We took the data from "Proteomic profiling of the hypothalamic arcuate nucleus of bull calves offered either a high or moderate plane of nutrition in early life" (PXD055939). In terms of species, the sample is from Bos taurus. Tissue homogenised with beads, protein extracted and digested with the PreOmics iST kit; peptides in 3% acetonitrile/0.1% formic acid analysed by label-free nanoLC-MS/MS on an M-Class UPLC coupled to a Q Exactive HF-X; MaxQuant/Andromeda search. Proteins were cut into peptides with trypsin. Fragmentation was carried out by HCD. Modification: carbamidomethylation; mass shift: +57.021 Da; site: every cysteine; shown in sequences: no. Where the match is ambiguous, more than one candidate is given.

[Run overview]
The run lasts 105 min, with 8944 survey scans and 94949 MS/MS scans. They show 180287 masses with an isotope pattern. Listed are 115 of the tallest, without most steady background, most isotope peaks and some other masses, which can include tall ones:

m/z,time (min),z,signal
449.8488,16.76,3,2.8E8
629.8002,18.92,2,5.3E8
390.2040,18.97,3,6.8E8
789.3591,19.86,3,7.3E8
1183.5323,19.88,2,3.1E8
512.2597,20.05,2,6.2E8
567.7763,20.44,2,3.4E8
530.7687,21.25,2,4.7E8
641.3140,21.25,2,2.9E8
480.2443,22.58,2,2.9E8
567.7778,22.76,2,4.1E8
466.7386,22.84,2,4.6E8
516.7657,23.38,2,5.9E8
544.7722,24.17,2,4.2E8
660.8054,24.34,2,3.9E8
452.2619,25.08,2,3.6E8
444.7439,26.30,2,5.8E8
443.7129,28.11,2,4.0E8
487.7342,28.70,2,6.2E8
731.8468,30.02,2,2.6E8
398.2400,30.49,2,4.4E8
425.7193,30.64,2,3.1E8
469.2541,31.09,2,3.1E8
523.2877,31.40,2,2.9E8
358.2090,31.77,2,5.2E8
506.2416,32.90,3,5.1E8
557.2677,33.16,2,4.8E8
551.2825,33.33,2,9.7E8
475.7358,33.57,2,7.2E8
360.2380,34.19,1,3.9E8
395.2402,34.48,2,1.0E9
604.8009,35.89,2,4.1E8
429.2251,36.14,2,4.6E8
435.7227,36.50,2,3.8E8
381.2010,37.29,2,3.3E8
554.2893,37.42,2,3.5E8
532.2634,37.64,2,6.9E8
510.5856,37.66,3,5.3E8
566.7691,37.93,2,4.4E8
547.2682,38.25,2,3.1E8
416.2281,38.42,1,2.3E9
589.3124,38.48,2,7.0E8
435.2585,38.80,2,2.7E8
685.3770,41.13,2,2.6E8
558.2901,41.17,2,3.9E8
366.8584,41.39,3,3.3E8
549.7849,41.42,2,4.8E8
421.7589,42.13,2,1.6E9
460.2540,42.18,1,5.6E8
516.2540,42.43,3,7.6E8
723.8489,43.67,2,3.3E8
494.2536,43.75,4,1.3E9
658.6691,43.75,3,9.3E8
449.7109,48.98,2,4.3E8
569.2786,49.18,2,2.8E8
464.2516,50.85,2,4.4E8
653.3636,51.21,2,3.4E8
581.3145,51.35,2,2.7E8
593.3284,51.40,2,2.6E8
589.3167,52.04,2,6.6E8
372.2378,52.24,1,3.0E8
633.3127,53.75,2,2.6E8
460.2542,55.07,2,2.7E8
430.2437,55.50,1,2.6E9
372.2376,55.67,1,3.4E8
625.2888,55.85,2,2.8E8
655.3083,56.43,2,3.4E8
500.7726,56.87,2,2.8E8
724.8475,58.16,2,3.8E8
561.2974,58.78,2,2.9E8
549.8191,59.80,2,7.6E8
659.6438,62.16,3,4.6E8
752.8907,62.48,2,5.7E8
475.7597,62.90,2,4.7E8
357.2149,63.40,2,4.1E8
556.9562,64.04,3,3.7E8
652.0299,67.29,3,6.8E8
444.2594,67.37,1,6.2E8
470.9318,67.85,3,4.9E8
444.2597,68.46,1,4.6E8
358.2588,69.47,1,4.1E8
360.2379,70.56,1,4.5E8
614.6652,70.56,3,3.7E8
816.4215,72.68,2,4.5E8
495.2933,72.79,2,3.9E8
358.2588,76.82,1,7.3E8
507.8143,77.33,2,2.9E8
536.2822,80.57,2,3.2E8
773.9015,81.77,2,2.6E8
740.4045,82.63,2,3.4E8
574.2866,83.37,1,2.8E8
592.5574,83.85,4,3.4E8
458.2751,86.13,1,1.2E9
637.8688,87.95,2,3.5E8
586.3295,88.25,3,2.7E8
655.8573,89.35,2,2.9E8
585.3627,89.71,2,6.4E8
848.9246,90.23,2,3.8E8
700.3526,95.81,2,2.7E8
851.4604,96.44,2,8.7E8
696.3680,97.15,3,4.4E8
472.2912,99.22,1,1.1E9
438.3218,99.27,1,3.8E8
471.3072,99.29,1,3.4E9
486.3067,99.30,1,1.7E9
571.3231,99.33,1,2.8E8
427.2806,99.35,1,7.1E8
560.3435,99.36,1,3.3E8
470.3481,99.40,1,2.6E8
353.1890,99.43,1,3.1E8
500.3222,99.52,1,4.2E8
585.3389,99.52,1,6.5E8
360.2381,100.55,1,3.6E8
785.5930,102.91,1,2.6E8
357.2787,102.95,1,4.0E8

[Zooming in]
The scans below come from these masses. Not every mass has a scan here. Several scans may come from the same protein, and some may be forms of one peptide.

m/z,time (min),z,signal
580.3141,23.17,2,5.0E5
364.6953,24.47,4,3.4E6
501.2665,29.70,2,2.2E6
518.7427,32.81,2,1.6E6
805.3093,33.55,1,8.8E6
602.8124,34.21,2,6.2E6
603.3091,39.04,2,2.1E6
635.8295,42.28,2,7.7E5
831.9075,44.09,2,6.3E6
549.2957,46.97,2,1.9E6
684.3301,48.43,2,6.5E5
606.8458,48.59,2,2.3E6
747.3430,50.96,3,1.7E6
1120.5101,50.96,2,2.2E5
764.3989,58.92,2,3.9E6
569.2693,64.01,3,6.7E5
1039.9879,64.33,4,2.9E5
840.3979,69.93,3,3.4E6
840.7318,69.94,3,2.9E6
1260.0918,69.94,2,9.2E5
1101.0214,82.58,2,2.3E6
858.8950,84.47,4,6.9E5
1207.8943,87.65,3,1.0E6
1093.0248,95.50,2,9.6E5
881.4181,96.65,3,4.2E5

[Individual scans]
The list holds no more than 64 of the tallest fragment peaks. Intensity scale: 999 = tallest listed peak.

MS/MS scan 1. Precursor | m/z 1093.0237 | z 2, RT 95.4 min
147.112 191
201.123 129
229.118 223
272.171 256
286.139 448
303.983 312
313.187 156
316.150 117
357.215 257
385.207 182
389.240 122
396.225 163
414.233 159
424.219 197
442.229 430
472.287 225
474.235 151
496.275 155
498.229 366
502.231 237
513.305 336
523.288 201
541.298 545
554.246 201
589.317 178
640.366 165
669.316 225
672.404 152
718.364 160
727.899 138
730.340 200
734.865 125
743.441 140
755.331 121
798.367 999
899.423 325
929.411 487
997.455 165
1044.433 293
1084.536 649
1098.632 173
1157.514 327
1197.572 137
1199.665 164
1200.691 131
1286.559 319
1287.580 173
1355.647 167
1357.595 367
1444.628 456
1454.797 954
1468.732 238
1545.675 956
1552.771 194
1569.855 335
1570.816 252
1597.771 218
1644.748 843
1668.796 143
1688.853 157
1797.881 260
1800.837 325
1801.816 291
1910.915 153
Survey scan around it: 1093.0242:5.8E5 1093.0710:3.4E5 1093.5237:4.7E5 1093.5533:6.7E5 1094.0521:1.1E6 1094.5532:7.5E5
Identified fragments:
147.11  y1 +K
554.25  y4 +YED
798.37  y6 +PF
929.41  y7 +M
1044.43  y8 +D
1157.51  y9 +L
1286.56  y10 +E
1357.60  y11 +A
1444.63  y12 +S
1545.68  y13 +T
1644.75  y14 +V
1800.84  y16 +GV
229.12  b2 +VE
286.14  b3 +G
385.21  b4 +V
442.23  b5 +G
541.30  b6 +V
640.37  b7 +V
424.22  b5-18
523.29  b6-18
201.12  a2
357.22  a4
414.23  a5
513.31  a6
313.19  GVGV internal
Call: VEGVGVVTSAELDMPFYEDK
Confidence: confident, 99%
Probable second peptide in the scan: RPEDQELESLSAIEAELEK (2+), giving y3 389.24, b4 498.23, y5 589.32, y6 718.36, b6 755.33, b8 997.46, b10 1197.57, b12 1355.65, b13 1468.73, b14 1597.77, b15 1668.80, y15 1688.85

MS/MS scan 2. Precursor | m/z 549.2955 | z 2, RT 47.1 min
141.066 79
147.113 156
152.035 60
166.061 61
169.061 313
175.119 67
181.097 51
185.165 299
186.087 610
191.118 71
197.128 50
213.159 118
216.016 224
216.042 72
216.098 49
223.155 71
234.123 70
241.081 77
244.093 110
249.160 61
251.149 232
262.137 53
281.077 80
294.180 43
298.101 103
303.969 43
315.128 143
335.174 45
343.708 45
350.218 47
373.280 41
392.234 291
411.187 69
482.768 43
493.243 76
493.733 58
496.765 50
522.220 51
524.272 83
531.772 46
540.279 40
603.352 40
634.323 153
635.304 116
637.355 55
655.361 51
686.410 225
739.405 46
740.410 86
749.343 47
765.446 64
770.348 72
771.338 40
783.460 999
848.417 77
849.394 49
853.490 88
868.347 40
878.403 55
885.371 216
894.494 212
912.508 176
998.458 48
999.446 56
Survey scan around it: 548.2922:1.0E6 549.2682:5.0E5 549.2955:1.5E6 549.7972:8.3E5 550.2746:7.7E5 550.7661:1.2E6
Identified fragments:
147.11  y1 +K
373.28  y3 +IL
686.41  y6 +PTD
343.71  y6^2+
783.46  y7 +P
392.23  y7^2+
912.51  y8 +E
186.09  b2 +GQ
315.13  b3 +E
765.45  y7-18
894.49  y8-18
169.06  b2-17
298.10  b3-17
411.19  PPTD internal
524.27  PPTDI internal
637.36  PPTDIL internal
Call: GQEPPTDILK
Confidence: confident, 99%
Probable second peptide in the scan: LHVDPENFK (2+), giving b2 251.15, y2 294.18, b3 350.22, y5 634.32, y6 749.34, y7 848.42

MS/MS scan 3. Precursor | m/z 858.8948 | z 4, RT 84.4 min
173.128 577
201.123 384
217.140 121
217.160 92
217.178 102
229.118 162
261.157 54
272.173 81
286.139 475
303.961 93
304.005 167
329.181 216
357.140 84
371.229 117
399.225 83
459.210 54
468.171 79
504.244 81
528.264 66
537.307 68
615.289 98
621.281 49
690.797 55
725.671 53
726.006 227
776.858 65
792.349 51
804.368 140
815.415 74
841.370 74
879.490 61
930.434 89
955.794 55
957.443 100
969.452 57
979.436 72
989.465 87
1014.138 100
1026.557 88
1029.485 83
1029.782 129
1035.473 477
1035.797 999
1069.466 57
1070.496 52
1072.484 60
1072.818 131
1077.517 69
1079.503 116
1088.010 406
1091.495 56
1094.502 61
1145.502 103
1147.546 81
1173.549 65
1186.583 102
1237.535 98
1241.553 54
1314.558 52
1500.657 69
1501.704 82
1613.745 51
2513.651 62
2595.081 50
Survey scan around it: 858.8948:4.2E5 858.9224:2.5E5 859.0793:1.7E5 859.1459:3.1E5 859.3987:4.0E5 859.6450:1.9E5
Identified fragments:
528.26  y4
615.29  y5 +S
815.42  y7 +TV
930.43  y8 +D
1077.52  y9 +F
989.47  y17^2+
1035.47  y27^3+
776.86  y27^4+
201.12  b2 +SI
329.18  b3 +Q
1501.70  b27^2+
1069.47  b19-18^2+
173.13  a2
357.14  PGSD internal
Call: SIQPGSDYYELSDTRESVQEAFDTVSPM(ox)HK
Confidence: fairly confident, 90%

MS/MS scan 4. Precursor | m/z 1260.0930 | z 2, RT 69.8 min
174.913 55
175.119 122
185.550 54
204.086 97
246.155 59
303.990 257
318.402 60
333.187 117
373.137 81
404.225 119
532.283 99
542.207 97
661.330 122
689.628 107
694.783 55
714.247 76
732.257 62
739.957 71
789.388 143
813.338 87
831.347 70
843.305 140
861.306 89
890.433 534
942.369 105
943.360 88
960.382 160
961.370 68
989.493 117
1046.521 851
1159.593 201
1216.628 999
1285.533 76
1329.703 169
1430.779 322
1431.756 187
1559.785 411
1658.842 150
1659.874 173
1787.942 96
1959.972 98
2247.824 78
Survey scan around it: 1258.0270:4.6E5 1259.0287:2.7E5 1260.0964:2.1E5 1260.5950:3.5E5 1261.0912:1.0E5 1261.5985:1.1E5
Identified fragments:
175.12  y1 +R
246.16  y2 +A
333.19  y3 +S
404.23  y4 +A
532.28  y5 +Q
661.33  y6 +E
789.39  y7 +Q
890.43  y8 +T
989.49  y9 +V
1046.52  y10 +G
1159.59  y11 +L
1216.63  y12 +G
1329.70  y13 +L
1430.78  y14 +T
1559.79  y15 +E
1658.84  y16 +V
1787.94  y17 +E
1959.97  y19 +GD
732.26  b7
861.31  b8 +E
960.38  b9 +V
542.21  b5-18
714.25  b7-18
843.31  b8-18
942.37  b9-18
1285.53  b12-18
373.14  EAGD internal
Call: ETEEAGDEVETLGLGVTQEQASAR
Confidence: confident, 99%

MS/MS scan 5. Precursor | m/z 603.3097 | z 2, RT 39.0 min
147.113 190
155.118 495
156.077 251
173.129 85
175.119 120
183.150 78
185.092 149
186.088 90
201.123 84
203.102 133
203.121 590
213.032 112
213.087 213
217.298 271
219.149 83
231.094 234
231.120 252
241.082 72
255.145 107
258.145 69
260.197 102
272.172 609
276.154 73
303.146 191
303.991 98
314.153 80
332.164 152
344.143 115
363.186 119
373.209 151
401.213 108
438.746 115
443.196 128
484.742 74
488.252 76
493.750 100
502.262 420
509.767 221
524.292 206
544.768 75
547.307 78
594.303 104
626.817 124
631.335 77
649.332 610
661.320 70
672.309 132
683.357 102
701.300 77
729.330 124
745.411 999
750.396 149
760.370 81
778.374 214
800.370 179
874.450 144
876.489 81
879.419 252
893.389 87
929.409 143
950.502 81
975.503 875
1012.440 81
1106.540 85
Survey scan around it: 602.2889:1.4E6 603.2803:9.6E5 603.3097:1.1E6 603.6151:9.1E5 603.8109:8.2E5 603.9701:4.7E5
Identified fragments:
147.11  y1 +K
276.15  y2 +E
363.19  y3 +S
547.31  y5 +AL
745.41  y7 +PT
373.21  y7^2+
874.45  y8 +E
975.50  y9 +T
488.25  y9^2+
1106.54  y10 +M
231.12  b2 +VM
332.16  b3 +T
258.15  y2-18
631.34  y6-17
544.77  y10-18^2+
314.15  b3-18
443.20  b4-18
203.12  a2
594.30  parent-18^2+
Call: VMTEPTALSEK
Confidence: confident, 99%
Probable second peptide in the scan: VSHQGYGAETEFTEPR (3+), giving y1 175.12, y2 272.17, y3 401.21, y4 502.26, y5 649.33, b6 672.31, b7 729.33, y6 778.37, b8 800.37, y7 879.42, b9 929.41

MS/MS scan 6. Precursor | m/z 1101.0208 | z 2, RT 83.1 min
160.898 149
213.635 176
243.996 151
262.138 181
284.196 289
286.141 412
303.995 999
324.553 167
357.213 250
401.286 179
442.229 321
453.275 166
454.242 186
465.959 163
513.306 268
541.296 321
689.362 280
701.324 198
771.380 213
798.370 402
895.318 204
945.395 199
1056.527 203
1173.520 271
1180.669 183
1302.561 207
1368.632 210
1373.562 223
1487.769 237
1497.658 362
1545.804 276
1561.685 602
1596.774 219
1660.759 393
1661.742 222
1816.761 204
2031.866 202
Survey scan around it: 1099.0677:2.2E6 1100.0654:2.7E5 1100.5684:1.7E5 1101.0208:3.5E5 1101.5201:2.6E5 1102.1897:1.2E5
Against scan 1, this peptide measures about 15.99 Da heavier. Shared peaks include scan 1's b3, b5, b6 and y6. Moved by the same mass: scan 1's y7 to 945.40, y9 to 1173.52, y10 to 1302.56, y13 to 1561.69, y14 to 1660.76.
Identified fragments:
262.14  y2 +DK
701.32  y5 +FYE
798.37  y6 +P
945.40  y7 +M(ox)
1173.52  y9 +LD
1302.56  y10 +E
1561.69  y13 +TSA
1660.76  y14 +V
286.14  b3 +VEG
442.23  b5 +VG
541.30  b6 +V
513.31  a6
357.21  GVVT internal
Call: VEGVGVVTSAELDM(ox)PFYEDK
Confidence: confident, 99%

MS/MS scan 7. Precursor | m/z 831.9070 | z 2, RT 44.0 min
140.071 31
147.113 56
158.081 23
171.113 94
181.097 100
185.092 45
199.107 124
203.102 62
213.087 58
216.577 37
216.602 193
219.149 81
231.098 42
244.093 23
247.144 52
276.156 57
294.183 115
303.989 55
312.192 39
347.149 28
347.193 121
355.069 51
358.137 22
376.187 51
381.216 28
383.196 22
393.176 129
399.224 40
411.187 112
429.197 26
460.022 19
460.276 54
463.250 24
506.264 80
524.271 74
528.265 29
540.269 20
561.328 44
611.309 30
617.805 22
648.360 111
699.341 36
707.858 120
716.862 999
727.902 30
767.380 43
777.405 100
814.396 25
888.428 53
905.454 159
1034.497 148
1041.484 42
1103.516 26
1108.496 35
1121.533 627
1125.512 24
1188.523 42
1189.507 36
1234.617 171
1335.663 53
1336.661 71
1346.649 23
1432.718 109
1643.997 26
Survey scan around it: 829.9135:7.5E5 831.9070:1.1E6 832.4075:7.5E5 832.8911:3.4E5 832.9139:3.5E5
Identified fragments:
147.11  y1 +K
276.16  y2 +E
347.19  y3 +A
460.28  y4 +L
561.33  y5 +T
648.36  y6 +S
777.41  y7 +E
905.45  y8 +Q
1034.50  y9 +E
1121.53  y10 +S
1234.62  y11 +L
617.81  y11^2+
1335.66  y12 +T
1432.72  y13 +P
716.86  y13^2+
767.38  y14^2+ +T
231.10  b2 +ET
429.20  b4 +PT
888.43  y8-17
1103.52  y10-18
707.86  y13-18^2+
213.09  b2-18
411.19  b4-18
524.27  b5-18
611.31  b6-18
203.10  a2
171.11  TP-28 internal
181.10  TP-18 internal
199.11  TP internal
294.18  PTL-18 internal
312.19  PTL internal
399.22  PTLS internal
528.27  PTLSE internal
1336.66  y12 iso1
Call: ETPTLSEQESTLAEK
Confidence: confident, 99%

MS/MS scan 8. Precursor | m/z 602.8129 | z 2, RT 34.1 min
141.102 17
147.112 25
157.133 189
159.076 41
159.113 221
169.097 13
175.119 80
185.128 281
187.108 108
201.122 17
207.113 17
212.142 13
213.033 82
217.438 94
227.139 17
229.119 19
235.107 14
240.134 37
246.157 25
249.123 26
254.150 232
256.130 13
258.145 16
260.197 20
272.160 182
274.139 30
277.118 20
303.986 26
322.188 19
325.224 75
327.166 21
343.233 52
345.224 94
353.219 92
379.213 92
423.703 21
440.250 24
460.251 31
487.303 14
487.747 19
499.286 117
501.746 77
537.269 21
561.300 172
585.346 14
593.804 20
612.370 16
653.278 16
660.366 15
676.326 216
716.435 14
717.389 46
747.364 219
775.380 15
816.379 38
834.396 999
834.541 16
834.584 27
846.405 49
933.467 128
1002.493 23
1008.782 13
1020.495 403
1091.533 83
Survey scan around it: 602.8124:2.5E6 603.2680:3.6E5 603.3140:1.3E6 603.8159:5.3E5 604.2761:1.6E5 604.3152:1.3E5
Identified fragments:
175.12  y1 +R
246.16  y2 +A
345.22  y3 +V
460.25  y4 +D
561.30  y5 +T
676.33  y6 +D
747.36  y7 +A
834.40  y8 +S
933.47  y9 +V
1020.50  y10 +S
1091.53  y11 +A
185.13  b2 +LA
272.16  b3 +S
816.38  y8-18
1002.49  y10-18
501.75  y10-18^2+
537.27  y11-18^2+
254.15  b3-18
353.22  b4-18
440.25  b5-18
157.13  a2
593.80  parent-18^2+
159.08  AS internal
159.11  SV-28 internal
169.10  SV-18 internal
187.11  SV internal
240.13  ASV-18 internal
256.13  SVS-18 internal
258.15  ASV internal
274.14  SVS internal
Call: LASVSADTDVAR
Confidence: confident, 99%

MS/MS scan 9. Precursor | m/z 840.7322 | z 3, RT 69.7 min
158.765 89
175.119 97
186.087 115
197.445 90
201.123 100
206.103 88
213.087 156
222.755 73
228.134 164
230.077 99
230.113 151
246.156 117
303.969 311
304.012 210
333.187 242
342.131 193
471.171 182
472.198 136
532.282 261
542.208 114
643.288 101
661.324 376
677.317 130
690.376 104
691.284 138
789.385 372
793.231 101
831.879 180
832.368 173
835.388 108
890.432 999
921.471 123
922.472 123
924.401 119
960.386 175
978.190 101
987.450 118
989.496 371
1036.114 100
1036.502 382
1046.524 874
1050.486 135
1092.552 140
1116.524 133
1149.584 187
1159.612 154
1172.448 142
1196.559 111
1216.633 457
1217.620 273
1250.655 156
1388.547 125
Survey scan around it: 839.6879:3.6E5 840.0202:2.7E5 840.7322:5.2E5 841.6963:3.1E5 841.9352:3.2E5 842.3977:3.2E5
Identified fragments:
175.12  y1 +R
246.16  y2 +A
333.19  y3 +S
532.28  y5 +QA
661.32  y6 +E
789.39  y7 +Q
890.43  y8 +T
989.50  y9 +V
1046.52  y10 +G
1159.61  y11 +L
1216.63  y12 +G
960.39  b9
213.09  b2-18
342.13  b3-18
471.17  b4-18
542.21  b5-18
1172.45  b11-18
201.12  VT internal
228.13  GLG internal
230.11  TQ internal
Call: ETEEAGDEVETLGLGVTQEQASAR selected as M+1
Confidence: confident, 99%

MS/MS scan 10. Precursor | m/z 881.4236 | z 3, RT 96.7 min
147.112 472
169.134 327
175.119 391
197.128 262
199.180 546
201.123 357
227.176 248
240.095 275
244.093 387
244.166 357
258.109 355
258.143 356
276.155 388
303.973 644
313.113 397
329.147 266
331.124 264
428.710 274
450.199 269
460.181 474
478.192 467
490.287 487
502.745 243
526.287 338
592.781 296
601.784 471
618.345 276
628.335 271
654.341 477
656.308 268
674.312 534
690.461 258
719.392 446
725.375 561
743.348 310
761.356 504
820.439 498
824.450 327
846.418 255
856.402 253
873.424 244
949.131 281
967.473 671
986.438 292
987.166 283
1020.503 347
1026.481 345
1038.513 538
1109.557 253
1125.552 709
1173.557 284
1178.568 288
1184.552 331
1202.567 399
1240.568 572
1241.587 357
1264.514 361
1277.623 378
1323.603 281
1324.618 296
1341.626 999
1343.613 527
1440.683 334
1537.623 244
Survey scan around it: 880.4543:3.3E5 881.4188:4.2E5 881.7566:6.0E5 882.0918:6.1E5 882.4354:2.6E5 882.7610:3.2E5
Identified fragments:
147.11  y1 +K
276.16  y2 +E
490.29  y4 +TL
618.35  y5 +Q
719.39  y6 +T
820.44  y7 +T
967.47  y8 +M(ox)
1038.51  y9 +A
1125.55  y10 +S
1240.57  y11 +D
1341.63  y12 +T
1440.68  y13 +V
244.09  b2 +QD
331.12  b3 +S
478.19  b4 +F
674.31  b6 +PV
1202.57  b11
258.14  y2-18
1020.50  y9-18
1277.62  y12-64
1323.60  y12-18
313.11  b3-18
460.18  b4-18
656.31  b6-18
986.44  b9-17
1184.55  b11-18
450.20  a4
169.13  PV-28 internal
197.13  PV internal
201.12  SL internal
258.11  EQ internal
329.15  EQA internal
526.29  PVSLE internal
654.34  PVSLEQ internal
1324.62  y12-18 iso1
Call: QDSFPVSLEQAVTDSAM(ox)TTQTLEK
Confidence: confident, 99%

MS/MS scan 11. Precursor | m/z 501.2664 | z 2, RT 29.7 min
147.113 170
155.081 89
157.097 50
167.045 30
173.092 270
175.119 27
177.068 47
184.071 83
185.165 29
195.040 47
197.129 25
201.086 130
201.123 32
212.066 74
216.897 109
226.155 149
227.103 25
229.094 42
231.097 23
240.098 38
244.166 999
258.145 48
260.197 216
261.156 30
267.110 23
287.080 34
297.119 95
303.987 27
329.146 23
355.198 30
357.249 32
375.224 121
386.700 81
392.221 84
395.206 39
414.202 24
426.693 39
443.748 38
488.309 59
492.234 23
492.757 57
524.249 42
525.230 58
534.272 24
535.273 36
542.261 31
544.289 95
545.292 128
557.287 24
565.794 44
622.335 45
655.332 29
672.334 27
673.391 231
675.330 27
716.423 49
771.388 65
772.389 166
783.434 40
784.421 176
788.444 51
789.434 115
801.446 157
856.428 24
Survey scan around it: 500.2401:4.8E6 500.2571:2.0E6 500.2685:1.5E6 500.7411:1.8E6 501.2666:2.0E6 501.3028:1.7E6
Identified fragments:
147.11  y1 +K
260.20  y2 +I
375.22  y3 +D
488.31  y4 +L
673.39  y6 +GQ
801.45  y7 +Q
201.09  b2 +AE
329.15  b3 +Q
783.43  y7-18
784.42  y7-17
392.22  y7-18^2+
173.09  a2
492.76  parent-17^2+
414.20  GQLD internal
Call: AEQGQLDIK
Confidence: confident, 99%

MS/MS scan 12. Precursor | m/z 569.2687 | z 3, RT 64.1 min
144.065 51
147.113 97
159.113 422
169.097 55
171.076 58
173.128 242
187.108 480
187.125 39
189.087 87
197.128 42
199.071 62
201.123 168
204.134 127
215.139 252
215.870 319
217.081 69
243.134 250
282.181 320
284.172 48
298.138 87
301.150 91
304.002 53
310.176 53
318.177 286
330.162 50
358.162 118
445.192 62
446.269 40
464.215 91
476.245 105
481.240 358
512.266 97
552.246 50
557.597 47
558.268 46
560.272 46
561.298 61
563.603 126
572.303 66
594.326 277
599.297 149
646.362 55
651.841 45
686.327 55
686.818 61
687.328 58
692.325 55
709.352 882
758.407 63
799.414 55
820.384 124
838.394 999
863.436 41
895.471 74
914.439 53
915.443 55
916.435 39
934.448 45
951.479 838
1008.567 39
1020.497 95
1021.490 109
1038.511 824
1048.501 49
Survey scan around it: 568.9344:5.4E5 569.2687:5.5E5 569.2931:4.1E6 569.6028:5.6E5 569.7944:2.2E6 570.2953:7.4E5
Identified fragments:
147.11  y1 +K
284.17  y2 +H
512.27  y4 +PM
599.30  y5 +S
799.41  y7 +TV
914.44  y8 +D
217.08  b2 +ES
558.27  y10-17^2+
686.33  y12-18^2+
686.82  y12-17^2+
199.07  b2-18
298.14  b3-18
189.09  a2
915.44  y8 iso1
Call: ESVQEAFDTVSPMHK selected as M+1
Confidence: fairly confident, 85%
Not ruled out: something else, doubtful, 15%

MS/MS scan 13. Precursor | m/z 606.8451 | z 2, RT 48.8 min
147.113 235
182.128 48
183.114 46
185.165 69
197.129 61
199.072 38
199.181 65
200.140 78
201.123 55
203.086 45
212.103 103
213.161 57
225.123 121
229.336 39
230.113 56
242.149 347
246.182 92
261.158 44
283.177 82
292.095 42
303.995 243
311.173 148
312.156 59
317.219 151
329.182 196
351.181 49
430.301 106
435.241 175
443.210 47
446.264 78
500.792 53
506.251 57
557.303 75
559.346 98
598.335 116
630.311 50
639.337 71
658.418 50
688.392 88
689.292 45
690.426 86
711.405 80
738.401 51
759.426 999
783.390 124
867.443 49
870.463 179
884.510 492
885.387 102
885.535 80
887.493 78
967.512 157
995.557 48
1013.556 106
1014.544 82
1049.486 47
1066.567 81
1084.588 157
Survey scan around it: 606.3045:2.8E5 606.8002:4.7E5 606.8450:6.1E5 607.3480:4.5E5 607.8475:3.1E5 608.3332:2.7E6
Identified fragments:
147.11  y1 +K
246.18  y2 +V
317.22  y3 +A
430.30  y4 +L
658.42  y6 +LD
884.51  y8 +PE
1013.56  y9 +E
1084.59  y10 +A
200.14  b2 +KA
329.18  b3 +E
783.39  b7
967.51  b9 +LA
182.13  b2-18
183.11  b2-17
311.17  b3-18
312.16  b3-17
598.34  parent-17^2+
639.34  PELDLA internal
Call: KAEPELDLAVK
Confidence: confident, 99%

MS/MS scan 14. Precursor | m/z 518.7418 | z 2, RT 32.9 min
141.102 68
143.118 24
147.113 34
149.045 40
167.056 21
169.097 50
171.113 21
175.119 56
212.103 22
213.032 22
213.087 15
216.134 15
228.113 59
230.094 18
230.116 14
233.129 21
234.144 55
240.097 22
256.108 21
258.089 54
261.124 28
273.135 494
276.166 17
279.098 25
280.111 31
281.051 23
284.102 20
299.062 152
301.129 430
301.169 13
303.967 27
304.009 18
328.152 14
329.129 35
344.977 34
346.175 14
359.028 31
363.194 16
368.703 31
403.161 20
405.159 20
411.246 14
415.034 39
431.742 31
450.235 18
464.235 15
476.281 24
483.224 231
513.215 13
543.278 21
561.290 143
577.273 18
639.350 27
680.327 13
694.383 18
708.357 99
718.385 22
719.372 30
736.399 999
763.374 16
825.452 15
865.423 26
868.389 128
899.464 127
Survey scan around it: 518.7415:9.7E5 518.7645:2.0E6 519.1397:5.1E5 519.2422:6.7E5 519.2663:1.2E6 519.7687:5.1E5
Identified fragments:
147.11  y1 +K
234.14  y2 +S
464.24  y4 +TE
561.29  y5 +P
708.36  y6 +F
868.39  y7 +C
483.22  y8^2+ +P
169.10  b2 +AP
329.13  b3 +C
216.13  y2-18
543.28  y5-18
346.18  y6-17^2+
141.10  a2
301.13  a3
328.15  PTE internal
405.16  PCF internal
Call: APCFPTESK
Confidence: confident, 99%

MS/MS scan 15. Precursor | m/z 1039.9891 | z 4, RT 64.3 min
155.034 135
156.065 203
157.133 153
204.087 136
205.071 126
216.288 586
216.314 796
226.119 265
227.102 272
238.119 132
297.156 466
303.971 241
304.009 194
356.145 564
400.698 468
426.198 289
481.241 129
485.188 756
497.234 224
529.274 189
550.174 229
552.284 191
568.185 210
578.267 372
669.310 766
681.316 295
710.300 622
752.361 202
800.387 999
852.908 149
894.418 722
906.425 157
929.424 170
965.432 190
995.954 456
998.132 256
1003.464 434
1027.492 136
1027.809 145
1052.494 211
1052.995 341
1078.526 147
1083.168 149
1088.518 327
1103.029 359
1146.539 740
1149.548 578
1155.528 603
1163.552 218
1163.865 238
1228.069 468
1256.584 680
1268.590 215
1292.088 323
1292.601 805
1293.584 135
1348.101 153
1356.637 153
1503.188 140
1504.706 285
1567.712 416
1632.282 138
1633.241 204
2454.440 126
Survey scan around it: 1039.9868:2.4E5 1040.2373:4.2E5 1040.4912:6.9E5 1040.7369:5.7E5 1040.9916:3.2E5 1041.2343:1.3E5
Identified fragments:
529.27  y4
800.39  y7 +PSS
400.70  y7^2+
929.42  y8 +E
1155.53  y10 +PE
578.27  y10^2+
1268.59  y11 +L
1567.71  y14 +PSD
852.91  y15^2+ +H
995.95  y18^2+ +AQS
1052.49  y19^2+ +L
1103.03  y20^2+ +T
1146.54  y21^2+ +S
1228.07  y22^2+ +Y
1256.58  y23^2+ +G
1292.09  y24^2+ +A
1356.64  y25^2+ +E
1504.71  y28^2+ +PAQ
1003.46  y28^3+
1632.28  y31^2+ +PSA
1088.52  y31^3+
1163.55  y33^3+ +PQ
1292.60  y36^3+ +EEE
669.31  b6
894.42  b8 +PQ
1078.53  b10 +PS
1149.55  b11 +A
1348.10  y25-17^2+
157.13  a2
226.12  PQ internal
227.10  PE internal
297.16  PAQ internal
356.15  PEE internal
426.20  PAQE internal
481.24  PQPSA internal
485.19  PEEE internal
497.23  PAQEA internal
710.30  PEEEPQ internal
1053.00  y19^2+ iso1
Call: ALPEEEPQPSAPAQEAGYSTLAQSHPSDLPEEPSSPQER
Confidence: confident, 99%

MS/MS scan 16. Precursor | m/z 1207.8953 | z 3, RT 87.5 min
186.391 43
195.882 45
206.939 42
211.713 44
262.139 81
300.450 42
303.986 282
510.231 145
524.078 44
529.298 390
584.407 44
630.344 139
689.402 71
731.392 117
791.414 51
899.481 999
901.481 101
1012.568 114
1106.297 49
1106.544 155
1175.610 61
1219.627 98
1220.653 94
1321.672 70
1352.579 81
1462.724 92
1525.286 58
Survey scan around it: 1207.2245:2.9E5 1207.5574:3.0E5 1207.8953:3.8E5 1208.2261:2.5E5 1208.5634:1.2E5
Identified fragments:
262.14  y2 +DK
529.30  y5 +PAV
630.34  y6 +T
731.39  y7 +T
899.48  y9 +PA
1012.57  y10 +L
510.23  b5
1106.54  b11
1219.63  b12 +L
1352.58  b26-17^2+
Call: GHDLSPLASDILTNTSGSM(ox)DEGDDYLPATTPAVDK selected as M+2
Confidence: fairly confident, 90%

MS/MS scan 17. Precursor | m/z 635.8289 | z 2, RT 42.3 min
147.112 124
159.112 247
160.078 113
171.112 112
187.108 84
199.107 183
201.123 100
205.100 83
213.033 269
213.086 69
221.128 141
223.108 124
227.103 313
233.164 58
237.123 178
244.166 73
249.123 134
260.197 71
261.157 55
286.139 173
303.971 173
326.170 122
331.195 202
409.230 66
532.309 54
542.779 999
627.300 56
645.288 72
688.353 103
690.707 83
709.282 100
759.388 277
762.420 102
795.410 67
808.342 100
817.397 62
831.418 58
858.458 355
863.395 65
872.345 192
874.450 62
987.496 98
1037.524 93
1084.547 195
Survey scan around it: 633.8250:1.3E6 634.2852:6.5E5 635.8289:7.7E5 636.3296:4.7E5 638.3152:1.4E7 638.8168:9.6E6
Identified fragments:
147.11  y1 +K
331.20  y3 +PS
688.35  y6 +EVE
759.39  y7 +A
858.46  y8 +V
987.50  y9 +E
1084.55  y10 +P
542.78  y10^2+
187.11  b2 +SV
1037.52  b10
159.11  a2
171.11  VA internal
199.11  PE-28 internal
227.10  PE internal
326.17  VPE internal
Call: SVPEVAEVEPSK
Confidence: confident, 99%

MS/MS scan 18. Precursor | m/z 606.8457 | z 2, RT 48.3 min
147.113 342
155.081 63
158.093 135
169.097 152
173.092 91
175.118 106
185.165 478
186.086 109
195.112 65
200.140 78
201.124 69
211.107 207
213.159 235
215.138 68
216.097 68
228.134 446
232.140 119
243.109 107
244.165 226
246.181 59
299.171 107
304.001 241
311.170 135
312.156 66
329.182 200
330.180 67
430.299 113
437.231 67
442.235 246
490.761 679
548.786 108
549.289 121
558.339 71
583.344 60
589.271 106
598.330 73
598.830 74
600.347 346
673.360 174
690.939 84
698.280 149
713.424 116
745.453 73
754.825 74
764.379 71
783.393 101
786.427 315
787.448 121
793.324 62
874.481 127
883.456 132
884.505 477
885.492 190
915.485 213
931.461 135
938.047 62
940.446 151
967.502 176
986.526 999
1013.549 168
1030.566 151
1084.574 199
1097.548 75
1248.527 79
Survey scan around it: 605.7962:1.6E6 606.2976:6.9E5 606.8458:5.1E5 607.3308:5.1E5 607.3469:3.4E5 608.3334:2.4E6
Same precursor as scan 13. Recurring here: scan 13's b7, b9, y1, y2, y4, y8, y9 and y10.
Identified fragments:
147.11  y1 +K
246.18  y2 +V
430.30  y4 +LA
787.45  y7 +ELD
884.51  y8 +P
1013.55  y9 +E
1084.57  y10 +A
200.14  b2 +KA
329.18  b3 +E
783.39  b7
967.50  b9 +LA
311.17  b3-18
312.16  b3-17
598.33  parent-17^2+
598.83  parent-17^2+ iso1
Call: KAEPELDLAVK
Confidence: confident, 99%

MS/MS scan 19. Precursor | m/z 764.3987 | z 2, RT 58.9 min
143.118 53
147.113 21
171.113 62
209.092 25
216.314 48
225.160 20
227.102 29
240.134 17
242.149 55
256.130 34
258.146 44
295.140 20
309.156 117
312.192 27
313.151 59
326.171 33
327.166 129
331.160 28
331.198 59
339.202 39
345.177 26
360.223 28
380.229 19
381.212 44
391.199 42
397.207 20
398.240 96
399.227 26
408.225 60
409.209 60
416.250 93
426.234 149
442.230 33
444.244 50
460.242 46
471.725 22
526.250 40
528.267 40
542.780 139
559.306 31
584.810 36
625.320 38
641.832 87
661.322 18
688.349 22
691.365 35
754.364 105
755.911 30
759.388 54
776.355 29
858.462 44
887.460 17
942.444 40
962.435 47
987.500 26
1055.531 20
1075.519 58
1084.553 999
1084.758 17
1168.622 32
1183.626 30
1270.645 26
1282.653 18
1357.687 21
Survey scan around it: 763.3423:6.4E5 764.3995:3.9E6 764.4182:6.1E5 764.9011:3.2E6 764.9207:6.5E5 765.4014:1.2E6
Relative to scan 17, the neutral mass is about 257.14 Da heavier. Shared peaks include scan 17's y1, y3, y6, y7, y8, y9, y10 and y10^2+. Shifted by that mass: scan 17's b2 to 444.24 (b5 here).
Identified fragments:
147.11  y1 +K
331.20  y3 +PS
460.24  y4 +E
559.31  y5 +V
688.35  y6 +E
759.39  y7 +A
858.46  y8 +V
987.50  y9 +E
1084.55  y10 +P
542.78  y10^2+
1183.63  y11 +V
1270.65  y12 +S
1357.69  y13 +S
171.11  b2 +GL
258.15  b3 +S
345.18  b4 +S
444.24  b5 +V
442.23  y4-18
240.13  b3-18
327.17  b4-18
426.23  b5-18
143.12  a2
416.25  a5
209.09  PE-18 internal
227.10  PE internal
326.17  VPE internal
397.21  PEVA internal
399.23  VAEV internal
526.25  PEVAE internal
625.32  PEVAEV internal
Call: GLSSVPEVAEVEPSK
Confidence: confident, 99%

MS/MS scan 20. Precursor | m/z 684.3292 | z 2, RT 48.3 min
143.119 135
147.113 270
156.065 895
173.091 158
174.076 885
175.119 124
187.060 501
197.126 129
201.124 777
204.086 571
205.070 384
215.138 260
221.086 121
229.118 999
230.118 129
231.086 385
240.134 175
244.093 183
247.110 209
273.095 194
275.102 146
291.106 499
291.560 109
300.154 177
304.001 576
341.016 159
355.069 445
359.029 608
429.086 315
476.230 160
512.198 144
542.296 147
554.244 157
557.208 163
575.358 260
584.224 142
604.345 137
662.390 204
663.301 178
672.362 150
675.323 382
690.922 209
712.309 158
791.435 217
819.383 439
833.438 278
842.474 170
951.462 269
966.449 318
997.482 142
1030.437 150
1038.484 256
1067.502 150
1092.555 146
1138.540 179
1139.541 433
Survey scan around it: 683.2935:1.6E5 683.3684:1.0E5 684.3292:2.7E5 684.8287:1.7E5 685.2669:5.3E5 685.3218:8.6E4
Identified fragments:
147.11  y1 +K
575.36  y5
662.39  y6 +S
791.44  y7 +E
951.46  y8 +C
476.23  y8^2+
1038.48  y9 +S
1139.54  y10 +T
229.12  b2 +VE
201.12  a2
675.32  parent-18^2+
Call: VETSCESPFLAK
Confidence: confident, 99%

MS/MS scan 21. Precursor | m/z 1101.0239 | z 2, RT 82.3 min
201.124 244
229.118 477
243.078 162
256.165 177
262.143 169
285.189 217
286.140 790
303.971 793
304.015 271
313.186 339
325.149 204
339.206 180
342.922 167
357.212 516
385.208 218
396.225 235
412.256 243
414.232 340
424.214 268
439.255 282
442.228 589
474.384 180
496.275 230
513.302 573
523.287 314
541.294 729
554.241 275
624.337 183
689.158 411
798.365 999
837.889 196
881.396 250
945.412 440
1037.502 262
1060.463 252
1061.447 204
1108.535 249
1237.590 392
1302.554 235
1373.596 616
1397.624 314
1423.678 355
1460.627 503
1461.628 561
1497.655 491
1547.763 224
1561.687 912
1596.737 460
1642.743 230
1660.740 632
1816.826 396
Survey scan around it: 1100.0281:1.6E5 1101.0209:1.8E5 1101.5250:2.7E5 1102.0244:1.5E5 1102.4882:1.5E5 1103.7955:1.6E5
The same precursor as scan 6. The peaks in common include scan 6's b5, b6, y2, y6, y7, y10, y13 and y14.
Identified fragments:
262.14  y2 +DK
554.24  y4 +YE
798.37  y6 +PF
945.41  y7 +M(ox)
1302.55  y10 +ELD
1373.60  y11 +A
1460.63  y12 +S
1561.69  y13 +T
1660.74  y14 +V
1816.83  y16 +GV
229.12  b2 +VE
286.14  b3 +G
385.21  b4 +V
442.23  b5 +G
541.29  b6 +V
1596.74  y14-64
1642.74  y14-18
424.21  b5-18
523.29  b6-18
201.12  a2
357.21  a4
414.23  a5
513.30  a6
256.17  VGV internal
313.19  GVGV internal
1461.63  y12 iso1
Call: VEGVGVVTSAELDM(ox)PFYEDK
Confidence: confident, 99%

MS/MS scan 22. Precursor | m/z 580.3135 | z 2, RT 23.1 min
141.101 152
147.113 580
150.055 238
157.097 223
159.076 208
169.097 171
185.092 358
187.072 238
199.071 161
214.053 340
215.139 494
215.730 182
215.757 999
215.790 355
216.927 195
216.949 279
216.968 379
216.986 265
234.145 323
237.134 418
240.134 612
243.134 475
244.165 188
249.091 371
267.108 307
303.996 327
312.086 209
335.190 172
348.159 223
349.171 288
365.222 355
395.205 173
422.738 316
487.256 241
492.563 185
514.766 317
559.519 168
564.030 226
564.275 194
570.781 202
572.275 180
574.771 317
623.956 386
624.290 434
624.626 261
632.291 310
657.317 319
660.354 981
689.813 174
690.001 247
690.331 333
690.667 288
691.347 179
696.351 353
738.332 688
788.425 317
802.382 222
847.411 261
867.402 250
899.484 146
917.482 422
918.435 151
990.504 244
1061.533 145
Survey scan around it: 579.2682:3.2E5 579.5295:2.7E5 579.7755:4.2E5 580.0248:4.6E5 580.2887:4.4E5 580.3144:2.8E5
Identified fragments:
147.11  y1 +K
349.17  y3 +SD
660.35  y6 +PTI
917.48  y8 +EK
243.13  b2 +LE
899.48  y8-18
514.77  y9-18^2+
215.14  a2
Call: LEEKPTISDK
Confidence: fairly confident, 90%

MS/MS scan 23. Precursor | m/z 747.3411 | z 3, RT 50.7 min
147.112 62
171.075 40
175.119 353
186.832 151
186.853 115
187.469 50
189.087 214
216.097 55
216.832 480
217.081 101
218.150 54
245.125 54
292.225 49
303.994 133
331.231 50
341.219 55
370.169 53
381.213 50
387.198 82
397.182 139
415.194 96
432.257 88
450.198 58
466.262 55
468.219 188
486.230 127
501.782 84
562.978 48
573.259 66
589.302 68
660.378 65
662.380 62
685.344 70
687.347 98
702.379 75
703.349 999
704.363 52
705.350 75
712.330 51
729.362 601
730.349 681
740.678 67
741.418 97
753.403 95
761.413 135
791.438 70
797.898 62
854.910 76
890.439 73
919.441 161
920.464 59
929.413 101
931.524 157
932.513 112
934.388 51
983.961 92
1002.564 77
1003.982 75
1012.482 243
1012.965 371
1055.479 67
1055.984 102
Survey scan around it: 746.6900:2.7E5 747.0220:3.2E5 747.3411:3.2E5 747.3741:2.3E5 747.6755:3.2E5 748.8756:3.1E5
Compared with scan 20, this peptide measures about 872.36 Da heavier. Shared peaks include that scan's y1, y6 and y7.
Identified fragments:
147.11  y1 +K
218.15  y2 +A
331.23  y3 +L
662.38  y6 +SPF
791.44  y7 +E
797.90  y14^2+
854.91  y15^2+ +N
919.44  y16^2+ +E
983.96  y17^2+ +E
1012.48  y18^2+ +G
217.08  b2 +DT
189.09  a2
Call: DTGEENARVETSCESPFLAK
Confidence: fairly confident, 90%

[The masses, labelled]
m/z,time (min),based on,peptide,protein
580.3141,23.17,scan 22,LEEKPTISDK,MAP2
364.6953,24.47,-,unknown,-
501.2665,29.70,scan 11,AEQGQLDIK,MAP2
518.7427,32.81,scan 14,APCFPTESK,MAP2
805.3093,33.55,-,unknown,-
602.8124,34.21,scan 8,LASVSADTDVAR,MAP2
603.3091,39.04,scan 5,VMTEPTALSEK,MAP2
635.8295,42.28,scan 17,SVPEVAEVEPSK,MAP2
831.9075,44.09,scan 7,ETPTLSEQESTLAEK,MAP2
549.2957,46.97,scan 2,GQEPPTDILK,MAP2
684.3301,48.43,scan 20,VETSCESPFLAK,MAP2
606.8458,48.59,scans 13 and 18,KAEPELDLAVK,MAP2
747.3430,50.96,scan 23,DTGEENARVETSCESPFLAK,MAP2
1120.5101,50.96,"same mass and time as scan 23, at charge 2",DTGEENARVETSCESPFLAK,MAP2
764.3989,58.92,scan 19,GLSSVPEVAEVEPSK,MAP2
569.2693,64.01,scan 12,ESVQEAFDTVSPMHK selected as M+1,MAP2
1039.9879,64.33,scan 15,ALPEEEPQPSAPAQEAGYSTLAQSHPSDLPEEPSSPQER,MAP2
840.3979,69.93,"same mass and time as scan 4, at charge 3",ETEEAGDEVETLGLGVTQEQASAR,MAP2
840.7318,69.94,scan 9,ETEEAGDEVETLGLGVTQEQASAR selected as M+1,MAP2
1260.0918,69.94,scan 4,ETEEAGDEVETLGLGVTQEQASAR,MAP2
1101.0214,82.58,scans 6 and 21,VEGVGVVTSAELDM(ox)PFYEDK,MAP2
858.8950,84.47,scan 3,SIQPGSDYYELSDTRESVQEAFDTVSPM(ox)HK,MAP2
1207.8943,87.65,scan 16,GHDLSPLASDILTNTSGSM(ox)DEGDDYLPATTPAVDK selected as M+2,MAP2
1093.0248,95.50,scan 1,VEGVGVVTSAELDMPFYEDK,MAP2
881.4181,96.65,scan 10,QDSFPVSLEQAVTDSAM(ox)TTQTLEK,MAP2

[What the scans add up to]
- Scans 1, 2, 3, 4, 5, 6, 7, 8, 9, 10, 11, 12, 13, 14, 15, 16, 17, 18, 19, 20, 21, 22 and 23: 19 peptides of Microtubule-associated protein (MAP2, F1MEW3). These scans cover residues 589-603, 609-618, 653-697, 715-734, 753-782, 787-825, 888-931, 942-961, 987-998, 1147-1170, 1189-1214 and 1216-1224 of its 2001 residues.